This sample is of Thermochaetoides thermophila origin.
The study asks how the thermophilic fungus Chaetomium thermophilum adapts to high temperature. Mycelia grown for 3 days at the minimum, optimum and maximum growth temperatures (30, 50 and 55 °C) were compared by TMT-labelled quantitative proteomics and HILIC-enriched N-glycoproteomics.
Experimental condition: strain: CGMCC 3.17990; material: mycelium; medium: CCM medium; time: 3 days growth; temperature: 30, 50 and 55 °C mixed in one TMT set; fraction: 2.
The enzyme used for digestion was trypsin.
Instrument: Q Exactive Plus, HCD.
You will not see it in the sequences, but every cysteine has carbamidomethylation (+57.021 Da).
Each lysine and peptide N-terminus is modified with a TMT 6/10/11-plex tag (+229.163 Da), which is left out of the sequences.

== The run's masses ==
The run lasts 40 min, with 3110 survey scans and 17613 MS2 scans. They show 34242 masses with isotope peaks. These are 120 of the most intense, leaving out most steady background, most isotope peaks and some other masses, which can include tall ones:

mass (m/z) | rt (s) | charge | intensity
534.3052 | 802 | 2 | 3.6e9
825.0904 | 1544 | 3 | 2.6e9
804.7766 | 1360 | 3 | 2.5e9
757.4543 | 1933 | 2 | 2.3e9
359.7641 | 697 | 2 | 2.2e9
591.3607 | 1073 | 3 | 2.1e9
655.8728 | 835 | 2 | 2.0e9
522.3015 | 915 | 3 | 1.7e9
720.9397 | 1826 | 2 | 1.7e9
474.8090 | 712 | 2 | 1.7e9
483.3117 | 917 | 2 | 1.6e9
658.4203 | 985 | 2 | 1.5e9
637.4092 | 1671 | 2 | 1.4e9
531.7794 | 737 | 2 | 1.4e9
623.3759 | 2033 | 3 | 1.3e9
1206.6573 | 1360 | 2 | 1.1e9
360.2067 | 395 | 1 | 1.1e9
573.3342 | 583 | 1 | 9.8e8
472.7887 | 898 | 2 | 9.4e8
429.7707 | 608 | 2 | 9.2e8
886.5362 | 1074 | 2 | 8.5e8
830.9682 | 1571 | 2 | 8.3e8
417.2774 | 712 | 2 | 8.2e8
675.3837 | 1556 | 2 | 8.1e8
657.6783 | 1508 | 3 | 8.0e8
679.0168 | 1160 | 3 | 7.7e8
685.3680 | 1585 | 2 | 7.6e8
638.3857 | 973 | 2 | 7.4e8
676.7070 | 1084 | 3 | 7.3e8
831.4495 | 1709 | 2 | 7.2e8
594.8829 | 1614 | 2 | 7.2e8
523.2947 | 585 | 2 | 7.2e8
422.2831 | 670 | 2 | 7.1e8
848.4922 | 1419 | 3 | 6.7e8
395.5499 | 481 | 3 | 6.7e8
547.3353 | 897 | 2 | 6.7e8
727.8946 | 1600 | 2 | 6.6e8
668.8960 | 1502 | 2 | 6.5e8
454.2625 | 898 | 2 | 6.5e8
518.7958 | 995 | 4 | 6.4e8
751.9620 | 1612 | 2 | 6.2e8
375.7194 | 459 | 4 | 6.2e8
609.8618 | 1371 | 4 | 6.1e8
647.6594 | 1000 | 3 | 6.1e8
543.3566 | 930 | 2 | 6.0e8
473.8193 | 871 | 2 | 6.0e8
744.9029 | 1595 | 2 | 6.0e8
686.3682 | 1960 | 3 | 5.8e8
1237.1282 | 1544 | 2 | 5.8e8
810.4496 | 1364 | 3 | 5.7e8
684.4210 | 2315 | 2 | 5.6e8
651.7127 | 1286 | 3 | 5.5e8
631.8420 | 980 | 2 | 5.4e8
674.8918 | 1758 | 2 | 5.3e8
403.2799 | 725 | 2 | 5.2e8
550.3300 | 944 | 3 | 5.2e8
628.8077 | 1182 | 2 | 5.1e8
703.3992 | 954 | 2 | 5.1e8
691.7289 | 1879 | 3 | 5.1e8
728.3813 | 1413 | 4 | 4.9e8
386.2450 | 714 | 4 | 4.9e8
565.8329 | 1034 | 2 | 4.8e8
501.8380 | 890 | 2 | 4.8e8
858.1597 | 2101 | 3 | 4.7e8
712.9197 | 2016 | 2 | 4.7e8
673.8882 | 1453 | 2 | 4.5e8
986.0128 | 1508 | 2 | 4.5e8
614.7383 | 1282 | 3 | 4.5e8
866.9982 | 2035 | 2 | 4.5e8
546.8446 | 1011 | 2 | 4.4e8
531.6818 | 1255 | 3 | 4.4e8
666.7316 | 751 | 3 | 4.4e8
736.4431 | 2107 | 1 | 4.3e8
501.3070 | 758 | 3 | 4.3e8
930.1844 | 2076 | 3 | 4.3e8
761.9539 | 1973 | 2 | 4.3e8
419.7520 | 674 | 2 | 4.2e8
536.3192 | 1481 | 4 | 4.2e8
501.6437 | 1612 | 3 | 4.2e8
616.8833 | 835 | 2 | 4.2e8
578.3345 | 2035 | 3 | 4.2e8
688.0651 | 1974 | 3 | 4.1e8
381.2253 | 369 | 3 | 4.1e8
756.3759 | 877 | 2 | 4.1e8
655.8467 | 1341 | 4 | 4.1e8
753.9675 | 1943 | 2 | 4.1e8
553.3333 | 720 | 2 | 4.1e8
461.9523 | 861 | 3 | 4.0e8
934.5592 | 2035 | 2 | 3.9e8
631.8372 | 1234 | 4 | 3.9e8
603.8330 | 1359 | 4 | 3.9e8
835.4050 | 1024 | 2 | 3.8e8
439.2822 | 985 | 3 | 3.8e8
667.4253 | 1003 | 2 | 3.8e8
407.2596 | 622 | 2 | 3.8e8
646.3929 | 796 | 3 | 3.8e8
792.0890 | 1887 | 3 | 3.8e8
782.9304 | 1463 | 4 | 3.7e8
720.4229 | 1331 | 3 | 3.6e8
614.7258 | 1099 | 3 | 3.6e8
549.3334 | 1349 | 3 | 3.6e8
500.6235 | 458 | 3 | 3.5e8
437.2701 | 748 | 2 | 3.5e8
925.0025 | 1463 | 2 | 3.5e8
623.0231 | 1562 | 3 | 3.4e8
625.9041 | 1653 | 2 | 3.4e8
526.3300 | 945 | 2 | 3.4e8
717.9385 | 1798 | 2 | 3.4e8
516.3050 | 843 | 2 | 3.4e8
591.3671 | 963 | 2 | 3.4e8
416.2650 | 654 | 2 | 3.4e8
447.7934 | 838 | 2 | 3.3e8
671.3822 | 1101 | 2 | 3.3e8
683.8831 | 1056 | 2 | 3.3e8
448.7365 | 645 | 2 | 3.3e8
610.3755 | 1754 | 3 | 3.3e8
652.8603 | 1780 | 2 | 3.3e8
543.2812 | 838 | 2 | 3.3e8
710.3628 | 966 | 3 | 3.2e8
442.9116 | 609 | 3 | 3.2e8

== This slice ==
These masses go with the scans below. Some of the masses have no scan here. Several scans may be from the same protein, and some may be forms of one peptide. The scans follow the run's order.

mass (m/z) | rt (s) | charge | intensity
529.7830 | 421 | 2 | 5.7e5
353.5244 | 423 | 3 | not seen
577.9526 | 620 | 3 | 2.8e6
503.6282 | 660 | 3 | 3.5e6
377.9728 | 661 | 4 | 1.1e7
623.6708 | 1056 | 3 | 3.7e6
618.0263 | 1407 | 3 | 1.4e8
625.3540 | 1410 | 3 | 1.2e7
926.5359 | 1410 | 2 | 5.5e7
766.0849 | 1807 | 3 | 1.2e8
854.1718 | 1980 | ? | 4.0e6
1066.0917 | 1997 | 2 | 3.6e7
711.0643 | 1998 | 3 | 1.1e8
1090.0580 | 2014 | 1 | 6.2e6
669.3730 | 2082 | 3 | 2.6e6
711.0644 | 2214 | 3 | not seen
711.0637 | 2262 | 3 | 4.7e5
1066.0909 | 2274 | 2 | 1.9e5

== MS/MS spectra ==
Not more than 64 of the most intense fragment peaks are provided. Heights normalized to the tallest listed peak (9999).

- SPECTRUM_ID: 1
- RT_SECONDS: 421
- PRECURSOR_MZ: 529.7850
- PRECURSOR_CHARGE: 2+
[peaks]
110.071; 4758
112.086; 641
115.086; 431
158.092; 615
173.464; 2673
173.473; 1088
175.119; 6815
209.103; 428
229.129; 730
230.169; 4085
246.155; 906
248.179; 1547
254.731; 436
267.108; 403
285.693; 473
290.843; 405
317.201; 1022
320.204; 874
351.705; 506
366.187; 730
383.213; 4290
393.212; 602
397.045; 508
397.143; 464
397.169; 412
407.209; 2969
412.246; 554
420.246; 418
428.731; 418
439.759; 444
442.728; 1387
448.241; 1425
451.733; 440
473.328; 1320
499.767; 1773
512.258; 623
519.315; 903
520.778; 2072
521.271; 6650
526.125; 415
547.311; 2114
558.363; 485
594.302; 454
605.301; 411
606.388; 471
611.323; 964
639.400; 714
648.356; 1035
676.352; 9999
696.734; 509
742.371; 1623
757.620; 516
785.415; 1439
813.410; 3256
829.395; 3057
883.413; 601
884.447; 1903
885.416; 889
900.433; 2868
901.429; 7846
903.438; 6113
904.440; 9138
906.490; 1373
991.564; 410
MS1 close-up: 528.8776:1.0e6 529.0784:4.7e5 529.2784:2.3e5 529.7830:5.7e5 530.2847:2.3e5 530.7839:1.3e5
Peptide candidates:
- SMVEHAR (99%)
Ions assigned: immonium H = 110.071 | immonium R-NH3 = 112.086 | y1-NH3 = 158.092 | y1 = 175.119 | HA internal = 209.103 | y2-NH3 = 229.129 | intact tag = 230.169 | y2 = 246.155 | EH internal = 267.108 | b1 = 317.201 | y3-NH3 = 366.187 | y3 = 383.213 | b5^2 = 407.209 | a2 = 420.246 | b6^2 = 442.728 | b2 = 448.241 | y4 = 512.258 | a3 = 519.315 | parent-H2O^2 = 520.778 | parent-NH3^2 = 521.271 | b3 = 547.311 | y5-NH3 = 594.302 | y5 = 611.323 | a4 = 648.356 | b4 = 676.352 | y6 = 742.371 | a5 = 785.415 | b5 = 813.410 | b6 = 884.447

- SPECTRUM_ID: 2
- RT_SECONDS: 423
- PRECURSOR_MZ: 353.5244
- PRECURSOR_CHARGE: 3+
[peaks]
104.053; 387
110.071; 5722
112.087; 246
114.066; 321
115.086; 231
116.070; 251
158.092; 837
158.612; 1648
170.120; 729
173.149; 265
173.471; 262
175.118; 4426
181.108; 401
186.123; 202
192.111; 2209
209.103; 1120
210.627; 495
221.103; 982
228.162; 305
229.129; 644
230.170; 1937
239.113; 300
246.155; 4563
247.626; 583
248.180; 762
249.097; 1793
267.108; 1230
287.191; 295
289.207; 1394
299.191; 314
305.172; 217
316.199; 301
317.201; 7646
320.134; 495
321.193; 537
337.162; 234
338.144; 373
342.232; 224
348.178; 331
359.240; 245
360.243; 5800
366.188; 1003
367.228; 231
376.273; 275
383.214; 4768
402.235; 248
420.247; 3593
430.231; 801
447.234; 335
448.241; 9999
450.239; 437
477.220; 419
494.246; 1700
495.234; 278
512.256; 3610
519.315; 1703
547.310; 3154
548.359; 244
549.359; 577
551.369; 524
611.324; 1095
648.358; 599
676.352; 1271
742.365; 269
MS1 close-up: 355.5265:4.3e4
Same neutral mass as scan 1, at another charge and at about the same time. The peaks in common include that scan's b3, b4, y1, y2, y3, y4, y5 and y6.
Peptide candidates:
- SMVEHAR (99%)
Ions assigned: immonium M = 104.053 | immonium H = 110.071 | immonium R-NH3 = 112.087 | y1-NH3 = 158.092 | y1 = 175.118 | HA-CO internal = 181.108 | y3^2 = 192.111 | HA internal = 209.103 | y2-NH3 = 229.129 | intact tag = 230.170 | EH-CO internal = 239.113 | y2 = 246.155 | y4-H2O^2 = 247.626 | EH-H2O internal = 249.097 | EH internal = 267.108 | a1 = 289.207 | b1 = 317.201 | EHA-H2O internal = 320.134 | EHA internal = 338.144 | y3-NH3 = 366.188 | y3 = 383.214 | a2 = 420.247 | b2-H2O = 430.231 | b2 = 448.241 | y4-H2O = 494.246 | y4-NH3 = 495.234 | y4 = 512.256 | a3 = 519.315 | b3 = 547.310 | y5 = 611.324 | a4 = 648.358 | b4 = 676.352 | y6 = 742.365

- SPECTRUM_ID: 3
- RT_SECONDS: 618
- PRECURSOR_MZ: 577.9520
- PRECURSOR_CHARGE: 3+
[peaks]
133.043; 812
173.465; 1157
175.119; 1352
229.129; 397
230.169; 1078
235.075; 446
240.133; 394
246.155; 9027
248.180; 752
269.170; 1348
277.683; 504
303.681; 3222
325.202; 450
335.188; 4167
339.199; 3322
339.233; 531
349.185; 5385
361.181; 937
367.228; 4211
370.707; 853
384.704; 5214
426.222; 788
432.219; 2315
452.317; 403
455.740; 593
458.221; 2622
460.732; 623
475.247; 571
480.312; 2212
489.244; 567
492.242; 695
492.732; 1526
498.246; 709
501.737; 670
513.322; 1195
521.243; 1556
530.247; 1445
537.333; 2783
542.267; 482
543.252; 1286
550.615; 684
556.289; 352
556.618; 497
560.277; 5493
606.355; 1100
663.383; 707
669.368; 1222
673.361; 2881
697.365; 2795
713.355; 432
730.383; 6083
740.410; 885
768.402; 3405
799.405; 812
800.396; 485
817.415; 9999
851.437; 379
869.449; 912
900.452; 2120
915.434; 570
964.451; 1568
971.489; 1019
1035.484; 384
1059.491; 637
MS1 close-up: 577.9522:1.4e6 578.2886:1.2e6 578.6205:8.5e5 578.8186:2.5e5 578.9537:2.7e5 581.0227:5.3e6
Peptide candidates:
- HIGCAM[+15.9949]SGLQADAR (99%)
Ions assigned: immonium C(cam) = 133.043 | y1 = 175.119 | y2-NH3 = 229.129 | intact tag = 230.169 | M[+15.9949]S internal = 235.075 | y2 = 246.155 | b3^2 = 269.170 | a1 = 339.233 | b4^2 = 349.185 | y3 = 361.181 | b1 = 367.228 | b5^2 = 384.704 | y4 = 432.219 | a2 = 452.317 | b6^2 = 458.221 | b2 = 480.312 | b7-H2O^2 = 492.732 | b7^2 = 501.737 | b8-H2O^2 = 521.243 | b8^2 = 530.247 | b3 = 537.333 | y5-H2O = 542.267 | y5-NH3 = 543.252 | parent-CH4SO^3 = 556.618 | y5 = 560.277 | a4 = 669.368 | y6 = 673.361 | b4 = 697.365 | y7-NH3 = 713.355 | y7 = 730.383 | a5 = 740.410 | b5 = 768.402 | y8-H2O = 799.405 | y8 = 817.415 | b6-CH4SO = 851.437 | y9-CH4SO = 900.452 | b6 = 915.434 | y9 = 964.451 | y10-CH4SO = 971.489 | y10 = 1035.484 | b8 = 1059.491

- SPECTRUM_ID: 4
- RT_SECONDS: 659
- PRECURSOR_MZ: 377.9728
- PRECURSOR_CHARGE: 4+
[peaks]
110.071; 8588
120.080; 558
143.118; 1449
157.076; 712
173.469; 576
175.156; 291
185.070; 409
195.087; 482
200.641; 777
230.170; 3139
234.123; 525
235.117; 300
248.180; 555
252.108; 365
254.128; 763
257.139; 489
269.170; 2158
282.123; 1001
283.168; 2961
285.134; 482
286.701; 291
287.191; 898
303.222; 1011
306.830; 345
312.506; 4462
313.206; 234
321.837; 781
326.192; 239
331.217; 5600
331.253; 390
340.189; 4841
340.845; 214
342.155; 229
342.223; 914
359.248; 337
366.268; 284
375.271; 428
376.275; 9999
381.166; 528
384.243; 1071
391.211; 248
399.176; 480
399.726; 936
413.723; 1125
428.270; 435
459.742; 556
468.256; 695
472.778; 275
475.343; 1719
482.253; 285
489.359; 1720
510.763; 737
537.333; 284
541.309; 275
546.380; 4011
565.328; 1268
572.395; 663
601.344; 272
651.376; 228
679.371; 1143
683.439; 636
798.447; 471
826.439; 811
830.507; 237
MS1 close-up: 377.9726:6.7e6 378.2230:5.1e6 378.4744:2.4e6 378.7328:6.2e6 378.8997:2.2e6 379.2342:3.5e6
Peptide candidates:
- TPHNFHGIK (99%)
Ions assigned: immonium H = 110.071 | immonium F = 120.080 | HG internal = 195.087 | intact tag = 230.170 | PH internal = 235.117 | HN internal = 252.108 | FH-CO internal = 257.139 | b3^2 = 283.168 | FH internal = 285.134 | a1 = 303.222 | b6^3 = 321.837 | b1 = 331.217 | b4^2 = 340.189 | b7^3 = 340.845 | FHG internal = 342.155 | y4^2 = 342.223 | y1-NH3 = 359.248 | y1 = 376.275 | HNF internal = 399.176 | b5^2 = 413.723 | b2 = 428.270 | y6^2 = 472.778 | b6^2 = 482.253 | y2 = 489.359 | b7^2 = 510.763 | a3 = 537.333 | y7^2 = 541.309 | y3 = 546.380 | b3 = 565.328 | a4 = 651.376 | b4 = 679.371 | y4 = 683.439 | a5 = 798.447 | b5 = 826.439 | y5 = 830.507

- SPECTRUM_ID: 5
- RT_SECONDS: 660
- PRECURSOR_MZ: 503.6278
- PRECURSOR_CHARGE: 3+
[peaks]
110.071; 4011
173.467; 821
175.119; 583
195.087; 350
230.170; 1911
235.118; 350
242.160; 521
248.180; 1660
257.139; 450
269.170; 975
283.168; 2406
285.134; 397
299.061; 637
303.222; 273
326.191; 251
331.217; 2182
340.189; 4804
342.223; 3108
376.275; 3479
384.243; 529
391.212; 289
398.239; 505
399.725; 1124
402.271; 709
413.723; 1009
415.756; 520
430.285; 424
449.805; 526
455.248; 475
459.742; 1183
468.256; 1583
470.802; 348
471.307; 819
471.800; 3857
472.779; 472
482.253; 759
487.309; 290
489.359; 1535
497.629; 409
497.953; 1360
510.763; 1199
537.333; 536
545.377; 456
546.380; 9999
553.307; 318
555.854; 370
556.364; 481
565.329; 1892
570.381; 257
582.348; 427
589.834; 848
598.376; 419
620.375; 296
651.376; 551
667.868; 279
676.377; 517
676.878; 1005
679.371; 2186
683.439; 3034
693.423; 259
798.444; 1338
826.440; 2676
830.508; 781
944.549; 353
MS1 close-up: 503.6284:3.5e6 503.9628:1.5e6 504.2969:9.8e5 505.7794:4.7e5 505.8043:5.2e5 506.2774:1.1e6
The same neutral mass as scan 4, in a different charge state and at about the same time. Recurring here: that scan's b7^2, y1, y2, y3, y4, y4^2, y5 and y6^2.
Peptide candidates:
- TPHNFHGIK (99%)
Ions assigned: immonium H = 110.071 | HG internal = 195.087 | intact tag = 230.170 | PH internal = 235.118 | FH-CO internal = 257.139 | b3^2 = 283.168 | FH internal = 285.134 | a1 = 303.222 | b1 = 331.217 | b4^2 = 340.189 | y4^2 = 342.223 | y1 = 376.275 | b5^2 = 413.723 | y5^2 = 415.756 | y6^2 = 472.779 | b6^2 = 482.253 | y2 = 489.359 | parent-H2O^3 = 497.629 | parent-NH3^3 = 497.953 | b7^2 = 510.763 | a3 = 537.333 | y3 = 546.380 | b3 = 565.329 | y8^2 = 589.834 | a4 = 651.376 | b4 = 679.371 | y4 = 683.439 | a5 = 798.444 | b5 = 826.440 | y5 = 830.508 | y6 = 944.549

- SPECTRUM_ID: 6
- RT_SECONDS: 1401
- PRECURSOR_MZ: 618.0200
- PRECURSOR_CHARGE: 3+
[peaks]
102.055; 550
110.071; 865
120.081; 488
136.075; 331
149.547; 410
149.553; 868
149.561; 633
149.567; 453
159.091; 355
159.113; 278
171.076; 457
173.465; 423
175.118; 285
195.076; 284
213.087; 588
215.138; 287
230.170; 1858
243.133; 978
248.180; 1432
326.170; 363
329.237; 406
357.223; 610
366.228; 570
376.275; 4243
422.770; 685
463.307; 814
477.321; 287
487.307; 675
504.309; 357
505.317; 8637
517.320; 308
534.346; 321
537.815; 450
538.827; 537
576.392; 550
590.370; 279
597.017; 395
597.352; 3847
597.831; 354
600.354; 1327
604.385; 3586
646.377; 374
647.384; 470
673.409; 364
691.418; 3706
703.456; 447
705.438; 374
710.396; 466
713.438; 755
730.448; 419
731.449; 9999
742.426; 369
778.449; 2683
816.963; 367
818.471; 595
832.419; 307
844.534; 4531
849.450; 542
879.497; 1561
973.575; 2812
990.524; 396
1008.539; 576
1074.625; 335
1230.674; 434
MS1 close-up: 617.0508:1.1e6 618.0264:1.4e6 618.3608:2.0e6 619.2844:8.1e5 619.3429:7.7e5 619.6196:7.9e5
Peptide candidates:
- VTSTLLETSSVEK (90%)
Ions assigned: immonium E = 102.055 | TL internal = 215.138 | intact tag = 230.170 | LE internal = 243.133 | b1 = 329.237 | y1 = 376.275 | y2-H2O = 487.307 | y2 = 505.317 | b3 = 517.320 | b4-H2O = 600.354 | y3 = 604.385 | y4-H2O = 673.409 | y4 = 691.418 | a5 = 703.456 | b5-H2O = 713.438 | b5 = 731.449 | y5 = 778.449 | b6 = 844.534 | y6 = 879.497 | b7 = 973.575 | y7-H2O = 990.524 | y7 = 1008.539 | b8 = 1074.625 | b10-H2O = 1230.674

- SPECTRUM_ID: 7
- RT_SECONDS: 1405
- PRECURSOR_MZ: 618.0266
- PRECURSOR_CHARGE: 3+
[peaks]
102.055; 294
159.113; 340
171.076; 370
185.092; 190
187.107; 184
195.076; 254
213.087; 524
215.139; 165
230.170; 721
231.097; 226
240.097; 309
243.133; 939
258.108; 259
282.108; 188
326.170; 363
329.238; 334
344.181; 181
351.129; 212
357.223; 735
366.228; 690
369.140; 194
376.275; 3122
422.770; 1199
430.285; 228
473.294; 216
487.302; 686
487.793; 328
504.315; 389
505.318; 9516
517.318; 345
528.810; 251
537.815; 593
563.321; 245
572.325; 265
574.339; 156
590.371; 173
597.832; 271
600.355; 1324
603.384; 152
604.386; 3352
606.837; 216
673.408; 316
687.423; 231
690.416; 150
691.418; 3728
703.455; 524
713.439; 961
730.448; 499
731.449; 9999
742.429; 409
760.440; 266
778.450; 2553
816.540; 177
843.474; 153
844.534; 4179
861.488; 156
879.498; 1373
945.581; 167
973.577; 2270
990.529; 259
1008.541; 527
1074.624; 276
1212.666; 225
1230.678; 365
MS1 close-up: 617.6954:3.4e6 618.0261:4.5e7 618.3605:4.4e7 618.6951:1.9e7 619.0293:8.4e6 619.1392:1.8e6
The same precursor as scan 6 and at about the same time. The peaks in common include scan 6's b8, y1, y2, y3, y4, y5, y6 and y7.
Peptide candidates:
- VTSTLLETSSVEK (99%)
Ions assigned: immonium E = 102.055 | SV-CO internal = 159.113 | SV internal = 187.107 | ET-H2O internal = 213.087 | TL internal = 215.139 | intact tag = 230.170 | ET internal = 231.097 | LE internal = 243.133 | LET-H2O internal = 326.170 | b1 = 329.238 | LET internal = 344.181 | y1 = 376.275 | b2 = 430.285 | y2-H2O = 487.302 | y2 = 505.318 | b3 = 517.318 | b4-H2O = 600.355 | y3 = 604.386 | y4-H2O = 673.408 | y4 = 691.418 | a5 = 703.455 | b5-H2O = 713.439 | b5 = 731.449 | y5-H2O = 760.440 | y5 = 778.450 | a6 = 816.540 | b6 = 844.534 | y6-H2O = 861.488 | y6 = 879.498 | a7 = 945.581 | b7 = 973.577 | y7-H2O = 990.529 | y7 = 1008.541 | b8 = 1074.624 | b10-H2O = 1230.678

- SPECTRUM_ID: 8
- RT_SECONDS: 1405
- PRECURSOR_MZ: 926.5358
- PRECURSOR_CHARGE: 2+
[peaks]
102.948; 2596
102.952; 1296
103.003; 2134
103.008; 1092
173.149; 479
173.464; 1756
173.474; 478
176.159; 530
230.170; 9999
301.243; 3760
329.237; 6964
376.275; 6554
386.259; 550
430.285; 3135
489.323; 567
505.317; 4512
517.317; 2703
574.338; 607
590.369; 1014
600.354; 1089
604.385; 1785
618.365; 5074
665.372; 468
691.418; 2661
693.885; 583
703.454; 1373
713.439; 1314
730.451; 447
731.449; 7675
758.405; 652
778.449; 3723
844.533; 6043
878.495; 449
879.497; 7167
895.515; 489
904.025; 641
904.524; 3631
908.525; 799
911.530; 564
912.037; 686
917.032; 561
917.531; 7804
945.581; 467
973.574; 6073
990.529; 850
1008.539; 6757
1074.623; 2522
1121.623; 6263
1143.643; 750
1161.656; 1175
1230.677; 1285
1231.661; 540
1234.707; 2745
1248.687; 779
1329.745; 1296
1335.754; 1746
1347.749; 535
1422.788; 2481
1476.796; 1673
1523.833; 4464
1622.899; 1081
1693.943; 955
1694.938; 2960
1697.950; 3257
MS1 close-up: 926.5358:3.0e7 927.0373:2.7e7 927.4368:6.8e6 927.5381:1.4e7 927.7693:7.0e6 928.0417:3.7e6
Same neutral mass as scan 7, at another charge and at about the same time. The peaks in common include scan 7's b8, y1, y2, y3, y4, y5, y6 and y7.
Peptide candidates:
- VTSTLLETSSVEK (99%)
Ions assigned: intact tag = 230.170 | a1 = 301.243 | b1 = 329.237 | y1 = 376.275 | b2 = 430.285 | a3 = 489.323 | y2 = 505.317 | b3 = 517.317 | a4 = 590.369 | b4-H2O = 600.354 | y3 = 604.385 | b4 = 618.365 | y4 = 691.418 | a5 = 703.454 | b5-H2O = 713.439 | b5 = 731.449 | y5 = 778.449 | b6 = 844.533 | y6 = 879.497 | parent-H2O^2 = 917.531 | a7 = 945.581 | b7 = 973.574 | y7-H2O = 990.529 | y7 = 1008.539 | b8 = 1074.623 | y8 = 1121.623 | b9-H2O = 1143.643 | b9 = 1161.656 | b10-H2O = 1230.677 | y9 = 1234.707 | b10 = 1248.687 | b11-H2O = 1329.745 | y10 = 1335.754 | b11 = 1347.749 | y11 = 1422.788 | b12 = 1476.796 | y12 = 1523.833

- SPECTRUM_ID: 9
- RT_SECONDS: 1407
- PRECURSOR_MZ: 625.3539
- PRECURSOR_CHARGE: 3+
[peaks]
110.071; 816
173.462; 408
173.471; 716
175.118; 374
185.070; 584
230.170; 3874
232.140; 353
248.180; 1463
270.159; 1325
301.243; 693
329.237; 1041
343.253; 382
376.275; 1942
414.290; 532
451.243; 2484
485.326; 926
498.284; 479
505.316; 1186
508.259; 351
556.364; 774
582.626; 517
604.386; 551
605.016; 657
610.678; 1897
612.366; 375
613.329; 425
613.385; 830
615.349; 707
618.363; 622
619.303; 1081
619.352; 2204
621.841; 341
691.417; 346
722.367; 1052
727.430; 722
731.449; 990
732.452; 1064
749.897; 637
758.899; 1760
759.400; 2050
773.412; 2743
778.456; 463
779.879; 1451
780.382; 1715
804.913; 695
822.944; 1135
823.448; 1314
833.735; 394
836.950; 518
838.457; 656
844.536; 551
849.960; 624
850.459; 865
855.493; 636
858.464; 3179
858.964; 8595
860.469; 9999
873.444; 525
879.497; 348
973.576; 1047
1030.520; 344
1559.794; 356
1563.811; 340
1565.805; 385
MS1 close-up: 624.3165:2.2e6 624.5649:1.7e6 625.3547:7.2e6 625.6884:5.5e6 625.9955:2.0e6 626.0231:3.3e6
Compared with scan 7, the neutral mass is about 21.98 Da heavier. Recurring here: scan 7's b5, b6, y1, y2, y3, y4, y5 and y6. Moved by the same mass: scan 7's y7 to 1030.520.
Peptide candidates:
- VTSTLLETSSVEK plus a sodium ion in place of a proton (+21.982 Da), site not determined (90%)
Ions assigned: intact tag = 230.170 | a1 = 301.243 | b1 = 329.237 | y1 = 376.275 | y2 = 505.316 | y3 = 604.386 | b4 = 618.363 | parent-H2O^3 = 619.352 | y4 = 691.417 | b5 = 731.449 | y12^2 = 773.412 | y5 = 778.456 | b6 = 844.536 | y6 = 879.497 | y7 = 1030.520

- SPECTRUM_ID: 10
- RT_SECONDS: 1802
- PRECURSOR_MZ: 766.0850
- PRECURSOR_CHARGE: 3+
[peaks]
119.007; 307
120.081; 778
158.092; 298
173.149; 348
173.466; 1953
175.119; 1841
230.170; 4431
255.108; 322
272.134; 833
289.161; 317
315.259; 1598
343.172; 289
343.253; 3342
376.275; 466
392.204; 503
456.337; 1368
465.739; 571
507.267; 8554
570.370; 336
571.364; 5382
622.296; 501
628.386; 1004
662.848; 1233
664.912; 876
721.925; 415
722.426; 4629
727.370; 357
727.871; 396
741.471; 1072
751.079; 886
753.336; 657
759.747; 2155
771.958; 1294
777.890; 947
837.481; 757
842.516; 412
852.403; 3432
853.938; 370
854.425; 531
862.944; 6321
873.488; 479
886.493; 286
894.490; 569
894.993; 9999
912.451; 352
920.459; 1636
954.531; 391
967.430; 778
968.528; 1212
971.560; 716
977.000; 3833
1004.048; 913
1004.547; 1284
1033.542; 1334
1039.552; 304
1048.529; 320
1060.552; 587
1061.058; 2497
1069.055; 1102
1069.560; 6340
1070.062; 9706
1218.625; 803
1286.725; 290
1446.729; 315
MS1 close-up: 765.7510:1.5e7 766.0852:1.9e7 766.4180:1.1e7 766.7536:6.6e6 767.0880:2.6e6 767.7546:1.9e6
Peptide candidates:
- IIDGITEKDVMDFANR selected as M+1 (99%)
Ions assigned: immonium F = 120.081 | y1-NH3 = 158.092 | y1 = 175.119 | intact tag = 230.170 | y2-NH3 = 272.134 | y2 = 289.161 | a1 = 315.259 | y3-NH3 = 343.172 | b1 = 343.253 | b2 = 456.337 | y4 = 507.267 | b3 = 571.364 | y5 = 622.296 | b4 = 628.386 | y9^2 = 662.848 | b8^2 = 664.912 | b9^2 = 722.426 | y10^2 = 727.370 | y10^2 13C = 727.871 | b5 = 741.471 | y6 = 753.336 | parent-H2O^3 = 759.747 | b10^2 = 771.958 | y11^2 = 777.890 | b11^2 = 837.481 | b6 = 842.516 | y7 = 852.403 | y13-H2O^2 = 853.938 | y13-NH3^2 = 854.425 | y13^2 = 862.944 | b12^2 = 894.993 | y14^2 = 920.459 | y8 = 967.430 | b13^2 = 968.528 | b7 = 971.560 | y15^2 = 977.000 | b14^2 = 1004.048 | b14^2 13C = 1004.547 | b15^2 = 1061.058

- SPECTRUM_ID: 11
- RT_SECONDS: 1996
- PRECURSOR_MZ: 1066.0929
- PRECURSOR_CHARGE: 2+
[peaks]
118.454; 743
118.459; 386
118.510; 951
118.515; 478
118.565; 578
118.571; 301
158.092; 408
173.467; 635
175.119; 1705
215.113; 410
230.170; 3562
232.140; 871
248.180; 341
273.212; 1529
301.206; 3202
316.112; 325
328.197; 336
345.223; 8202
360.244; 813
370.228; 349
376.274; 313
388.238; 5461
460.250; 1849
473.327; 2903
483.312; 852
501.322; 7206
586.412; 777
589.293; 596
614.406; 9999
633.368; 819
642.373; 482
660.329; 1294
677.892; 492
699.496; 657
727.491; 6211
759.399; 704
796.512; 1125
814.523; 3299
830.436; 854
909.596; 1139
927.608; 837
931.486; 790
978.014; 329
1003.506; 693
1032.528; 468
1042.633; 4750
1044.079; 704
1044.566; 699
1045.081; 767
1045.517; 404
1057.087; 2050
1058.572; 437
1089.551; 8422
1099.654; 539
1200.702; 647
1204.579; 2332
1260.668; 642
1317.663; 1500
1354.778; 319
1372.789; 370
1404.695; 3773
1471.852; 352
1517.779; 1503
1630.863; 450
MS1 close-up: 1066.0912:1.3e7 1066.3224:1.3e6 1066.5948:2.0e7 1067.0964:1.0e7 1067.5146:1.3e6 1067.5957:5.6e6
Peptide candidates:
- ASILLSLDGTTAVAEDIGR (99%)
Ions assigned: y1-NH3 = 158.092 | y1 = 175.119 | y2-NH3 = 215.113 | intact tag = 230.170 | y2 = 232.140 | a1 = 273.212 | b1 = 301.206 | AED internal = 316.112 | y3-NH3 = 328.197 | y3 = 345.223 | a2 = 360.244 | b2-H2O = 370.228 | b2 = 388.238 | y4 = 460.250 | a3 = 473.327 | b3-H2O = 483.312 | b3 = 501.322 | a4 = 586.412 | y5 = 589.293 | b4 = 614.406 | y6 = 660.329 | a5 = 699.496 | b5 = 727.491 | y7 = 759.399 | b6-H2O = 796.512 | b6 = 814.523 | y8 = 830.436 | b7-H2O = 909.596 | b7 = 927.608 | y9 = 931.486 | y10 = 1032.528 | b8 = 1042.633 | parent-H2O^2 = 1057.087 | y11 = 1089.551 | b9 = 1099.654 | b10 = 1200.702 | y12 = 1204.579 | y13 = 1317.663 | b12-H2O = 1354.778 | b12 = 1372.789 | y14 = 1404.695 | b13 = 1471.852 | y15 = 1517.779 | y16 = 1630.863

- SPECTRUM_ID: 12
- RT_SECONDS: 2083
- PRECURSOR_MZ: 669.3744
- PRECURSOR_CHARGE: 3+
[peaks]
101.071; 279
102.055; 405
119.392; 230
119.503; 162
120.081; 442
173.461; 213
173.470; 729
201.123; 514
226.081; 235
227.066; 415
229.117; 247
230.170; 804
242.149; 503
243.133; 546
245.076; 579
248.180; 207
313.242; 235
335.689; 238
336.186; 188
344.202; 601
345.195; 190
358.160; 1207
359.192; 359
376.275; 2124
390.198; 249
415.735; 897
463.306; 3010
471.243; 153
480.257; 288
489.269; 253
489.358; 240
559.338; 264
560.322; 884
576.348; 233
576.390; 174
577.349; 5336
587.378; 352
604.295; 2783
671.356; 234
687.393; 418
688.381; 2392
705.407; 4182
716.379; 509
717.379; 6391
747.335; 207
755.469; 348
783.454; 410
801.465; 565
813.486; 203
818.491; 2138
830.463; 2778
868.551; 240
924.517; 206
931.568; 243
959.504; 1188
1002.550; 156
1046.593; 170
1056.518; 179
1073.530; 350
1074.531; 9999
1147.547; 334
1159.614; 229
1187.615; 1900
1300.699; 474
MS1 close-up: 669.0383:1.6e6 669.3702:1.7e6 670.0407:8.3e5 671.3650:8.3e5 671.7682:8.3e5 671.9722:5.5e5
Peptide candidates:
- CVDILQ[+0.9840]DILQNSK selected as M+1 (90%)
Ions assigned: immonium Q = 101.071 | DI-CO internal = 201.123 | DI internal = 229.117 | intact tag = 230.170 | LQ internal = 242.149 | LQ[+0.9840] internal = 243.133 | Q[+0.9840]D internal = 245.076 | y4-H2O^2 = 344.202 | LQ[+0.9840]D internal = 358.160 | y1 = 376.275 | b1 = 390.198 | y2 = 463.306 | DILQ[+0.9840] internal = 471.243 | b2 = 489.269 | y3-H2O = 559.338 | y3-NH3 = 560.322 | y3 = 577.349 | b3 = 604.295 | y4-H2O = 687.393 | y4-NH3 = 688.381 | y4 = 705.407 | b4 = 717.379 | y5-NH3 = 801.465 | y5 = 818.491 | b5 = 830.463 | y6 = 931.568 | b6 = 959.504 | y7 = 1046.593 | b7-H2O = 1056.518 | b7 = 1074.531 | a8 = 1159.614 | b8 = 1187.615 | b9 = 1300.699

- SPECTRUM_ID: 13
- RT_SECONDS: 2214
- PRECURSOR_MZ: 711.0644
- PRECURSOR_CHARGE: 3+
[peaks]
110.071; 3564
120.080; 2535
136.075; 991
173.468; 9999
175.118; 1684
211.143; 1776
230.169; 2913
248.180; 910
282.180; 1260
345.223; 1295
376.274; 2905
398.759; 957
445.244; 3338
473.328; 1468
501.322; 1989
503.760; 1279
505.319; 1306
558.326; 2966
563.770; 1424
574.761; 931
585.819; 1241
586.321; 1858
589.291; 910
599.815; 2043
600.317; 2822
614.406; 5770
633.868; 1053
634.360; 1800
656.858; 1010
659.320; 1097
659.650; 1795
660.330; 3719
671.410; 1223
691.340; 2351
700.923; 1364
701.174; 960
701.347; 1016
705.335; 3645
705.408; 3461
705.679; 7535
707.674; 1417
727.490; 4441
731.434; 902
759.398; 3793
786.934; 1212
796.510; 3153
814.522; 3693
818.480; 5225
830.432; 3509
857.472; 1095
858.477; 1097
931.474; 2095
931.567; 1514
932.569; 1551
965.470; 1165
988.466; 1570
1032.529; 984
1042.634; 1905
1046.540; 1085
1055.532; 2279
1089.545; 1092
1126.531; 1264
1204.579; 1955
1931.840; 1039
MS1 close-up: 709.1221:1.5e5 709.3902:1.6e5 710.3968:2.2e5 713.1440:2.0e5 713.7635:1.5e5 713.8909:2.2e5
Same neutral mass as scan 11, in a different charge state, but 4 min later. Recurring here: scan 11's y5, y6, y7, y8, y9, y10, y11 and y12.
Peptide candidates:
- ASILLSLDGTTAVAEDIGR (99%)
Ions assigned: y1 = 175.118 | intact tag = 230.169 | y3 = 345.223 | a3 = 473.328 | b3 = 501.322 | y5 = 589.291 | b4 = 614.406 | y6 = 660.330 | b5 = 727.490 | y7 = 759.398 | b6-H2O = 796.510 | b6 = 814.522 | y8 = 830.432 | y9 = 931.474 | y10 = 1032.529 | b8 = 1042.634 | y11 = 1089.545 | y12 = 1204.579

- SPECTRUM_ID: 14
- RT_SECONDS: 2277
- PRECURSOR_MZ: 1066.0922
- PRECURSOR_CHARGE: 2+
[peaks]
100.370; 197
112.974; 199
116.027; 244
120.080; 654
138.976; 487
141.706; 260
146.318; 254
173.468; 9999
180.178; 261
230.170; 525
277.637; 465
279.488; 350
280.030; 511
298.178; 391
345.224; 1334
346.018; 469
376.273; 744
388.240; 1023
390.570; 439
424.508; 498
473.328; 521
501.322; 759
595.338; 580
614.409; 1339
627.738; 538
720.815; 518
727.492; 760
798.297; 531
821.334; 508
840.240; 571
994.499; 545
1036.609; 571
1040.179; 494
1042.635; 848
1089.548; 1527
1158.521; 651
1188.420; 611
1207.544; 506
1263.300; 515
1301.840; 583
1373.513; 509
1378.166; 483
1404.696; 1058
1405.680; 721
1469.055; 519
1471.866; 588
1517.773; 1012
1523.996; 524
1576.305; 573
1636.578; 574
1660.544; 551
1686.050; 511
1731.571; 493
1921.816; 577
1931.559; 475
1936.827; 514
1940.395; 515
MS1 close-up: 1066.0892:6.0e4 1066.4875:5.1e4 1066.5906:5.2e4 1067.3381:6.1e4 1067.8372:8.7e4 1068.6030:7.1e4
Same precursor as scan 11, but 5 min later. The peaks in common include that scan's b4, b5, b8, b13, y3, y11, y14 and y15.
Peptide candidates:
- ASILLSLDGTTAVAEDIGR (90%)
Ions assigned: intact tag = 230.170 | y3 = 345.224 | b2 = 388.240 | a3 = 473.328 | b3 = 501.322 | b4 = 614.409 | b5 = 727.492 | b8 = 1042.635 | y11 = 1089.548 | y14 = 1404.696 | b13 = 1471.866 | y15 = 1517.773

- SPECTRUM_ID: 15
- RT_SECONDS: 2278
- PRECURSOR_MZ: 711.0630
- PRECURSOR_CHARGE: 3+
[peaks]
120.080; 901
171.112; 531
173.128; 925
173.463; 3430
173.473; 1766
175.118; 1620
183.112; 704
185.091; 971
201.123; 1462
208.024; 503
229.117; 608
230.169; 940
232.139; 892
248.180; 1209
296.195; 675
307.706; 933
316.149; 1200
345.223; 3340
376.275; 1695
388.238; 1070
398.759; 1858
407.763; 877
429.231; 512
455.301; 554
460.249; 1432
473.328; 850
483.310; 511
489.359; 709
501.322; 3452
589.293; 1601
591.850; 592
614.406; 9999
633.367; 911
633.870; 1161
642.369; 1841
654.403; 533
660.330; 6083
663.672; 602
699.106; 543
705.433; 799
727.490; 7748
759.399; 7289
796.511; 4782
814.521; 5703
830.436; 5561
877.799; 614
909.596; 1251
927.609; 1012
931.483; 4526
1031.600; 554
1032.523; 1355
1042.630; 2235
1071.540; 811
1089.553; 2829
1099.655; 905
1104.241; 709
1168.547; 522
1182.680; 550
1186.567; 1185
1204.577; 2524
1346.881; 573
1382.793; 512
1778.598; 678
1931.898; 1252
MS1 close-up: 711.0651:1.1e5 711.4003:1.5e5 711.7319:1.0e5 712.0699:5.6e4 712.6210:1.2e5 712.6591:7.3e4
The same neutral mass as scan 14, at another charge and at about the same time. Recurring here: scan 14's b2, b3, b4, b5, b8, y3 and y11.
Peptide candidates:
- ASILLSLDGTTAVAEDIGR (99%)
Ions assigned: AV internal = 171.112 | SI-CO internal = 173.128 | y1 = 175.118 | SI-H2O internal = 183.112 | SI internal = 201.123 | LD internal = 229.117 | intact tag = 230.169 | y2 = 232.139 | SLD internal = 316.149 | y3 = 345.223 | b2 = 388.238 | LSLD internal = 429.231 | y4 = 460.249 | a3 = 473.328 | b3-H2O = 483.310 | b3 = 501.322 | y5 = 589.293 | b4 = 614.406 | y6 = 660.330 | b5 = 727.490 | y7 = 759.399 | b6-H2O = 796.511 | b6 = 814.521 | y8 = 830.436 | b7-H2O = 909.596 | b7 = 927.609 | y9 = 931.483 | y10 = 1032.523 | b8 = 1042.630 | y11-H2O = 1071.540 | y11 = 1089.553 | b9 = 1099.655 | b10-H2O = 1182.680 | y12-H2O = 1186.567 | y12 = 1204.577

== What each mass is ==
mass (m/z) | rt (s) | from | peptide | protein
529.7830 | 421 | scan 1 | SMVEHAR | Proteasome alpha-type subunits domain-containing protein (G0S8E5)
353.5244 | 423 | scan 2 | SMVEHAR | Proteasome alpha-type subunits domain-containing protein (G0S8E5)
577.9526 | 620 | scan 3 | HIGCAM[+15.9949]SGLQADAR | Proteasome alpha-type subunits domain-containing protein (G0S8E5)
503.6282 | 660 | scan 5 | TPHNFHGIK | mitochondrial processing peptidase (G0SBW8)
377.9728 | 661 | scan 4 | TPHNFHGIK | mitochondrial processing peptidase (G0SBW8)
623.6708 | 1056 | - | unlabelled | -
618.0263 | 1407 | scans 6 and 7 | VTSTLLETSSVEK | Proteasome alpha-type subunits domain-containing protein (G0S8E5)
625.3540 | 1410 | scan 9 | VTSTLLETSSVEK and a sodium ion in place of a proton (+21.982 Da), position not fixed by the fragments | Proteasome alpha-type subunits domain-containing protein (G0S8E5)
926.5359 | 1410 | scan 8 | VTSTLLETSSVEK | Proteasome alpha-type subunits domain-containing protein (G0S8E5)
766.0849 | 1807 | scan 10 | IIDGITEKDVMDFANR selected as M+1 | mitochondrial processing peptidase (G0SBW8)
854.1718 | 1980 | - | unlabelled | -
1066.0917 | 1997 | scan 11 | ASILLSLDGTTAVAEDIGR | mitochondrial processing peptidase (G0SBW8)
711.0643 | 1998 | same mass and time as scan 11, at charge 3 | ASILLSLDGTTAVAEDIGR | mitochondrial processing peptidase (G0SBW8)
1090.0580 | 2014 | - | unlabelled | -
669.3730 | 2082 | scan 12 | CVDILQ[+0.9840]DILQNSK selected as M+1 | mitochondrial processing peptidase (G0SBW8)
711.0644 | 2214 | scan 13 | ASILLSLDGTTAVAEDIGR | mitochondrial processing peptidase (G0SBW8)
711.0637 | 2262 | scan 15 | ASILLSLDGTTAVAEDIGR | mitochondrial processing peptidase (G0SBW8)
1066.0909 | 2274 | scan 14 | ASILLSLDGTTAVAEDIGR | mitochondrial processing peptidase (G0SBW8)

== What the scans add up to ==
- Scans 1, 2, 3, 6, 7, 8 and 9: 3 peptides of Proteasome alpha-type subunits domain-containing protein (CTHT_0029600, G0S8E5, Chaetomium thermophilum). These scans cover residues 70-82 and 89-109 of its 261 residues.
- Scans 4, 5, 10, 11, 12, 13, 14 and 15: 4 peptides of mitochondrial processing peptidase (CTHT_0055060, G0SBW8, Chaetomium thermophilum). These scans cover residues 32-40, 174-186, 431-449 and 466-481 of its 513 residues.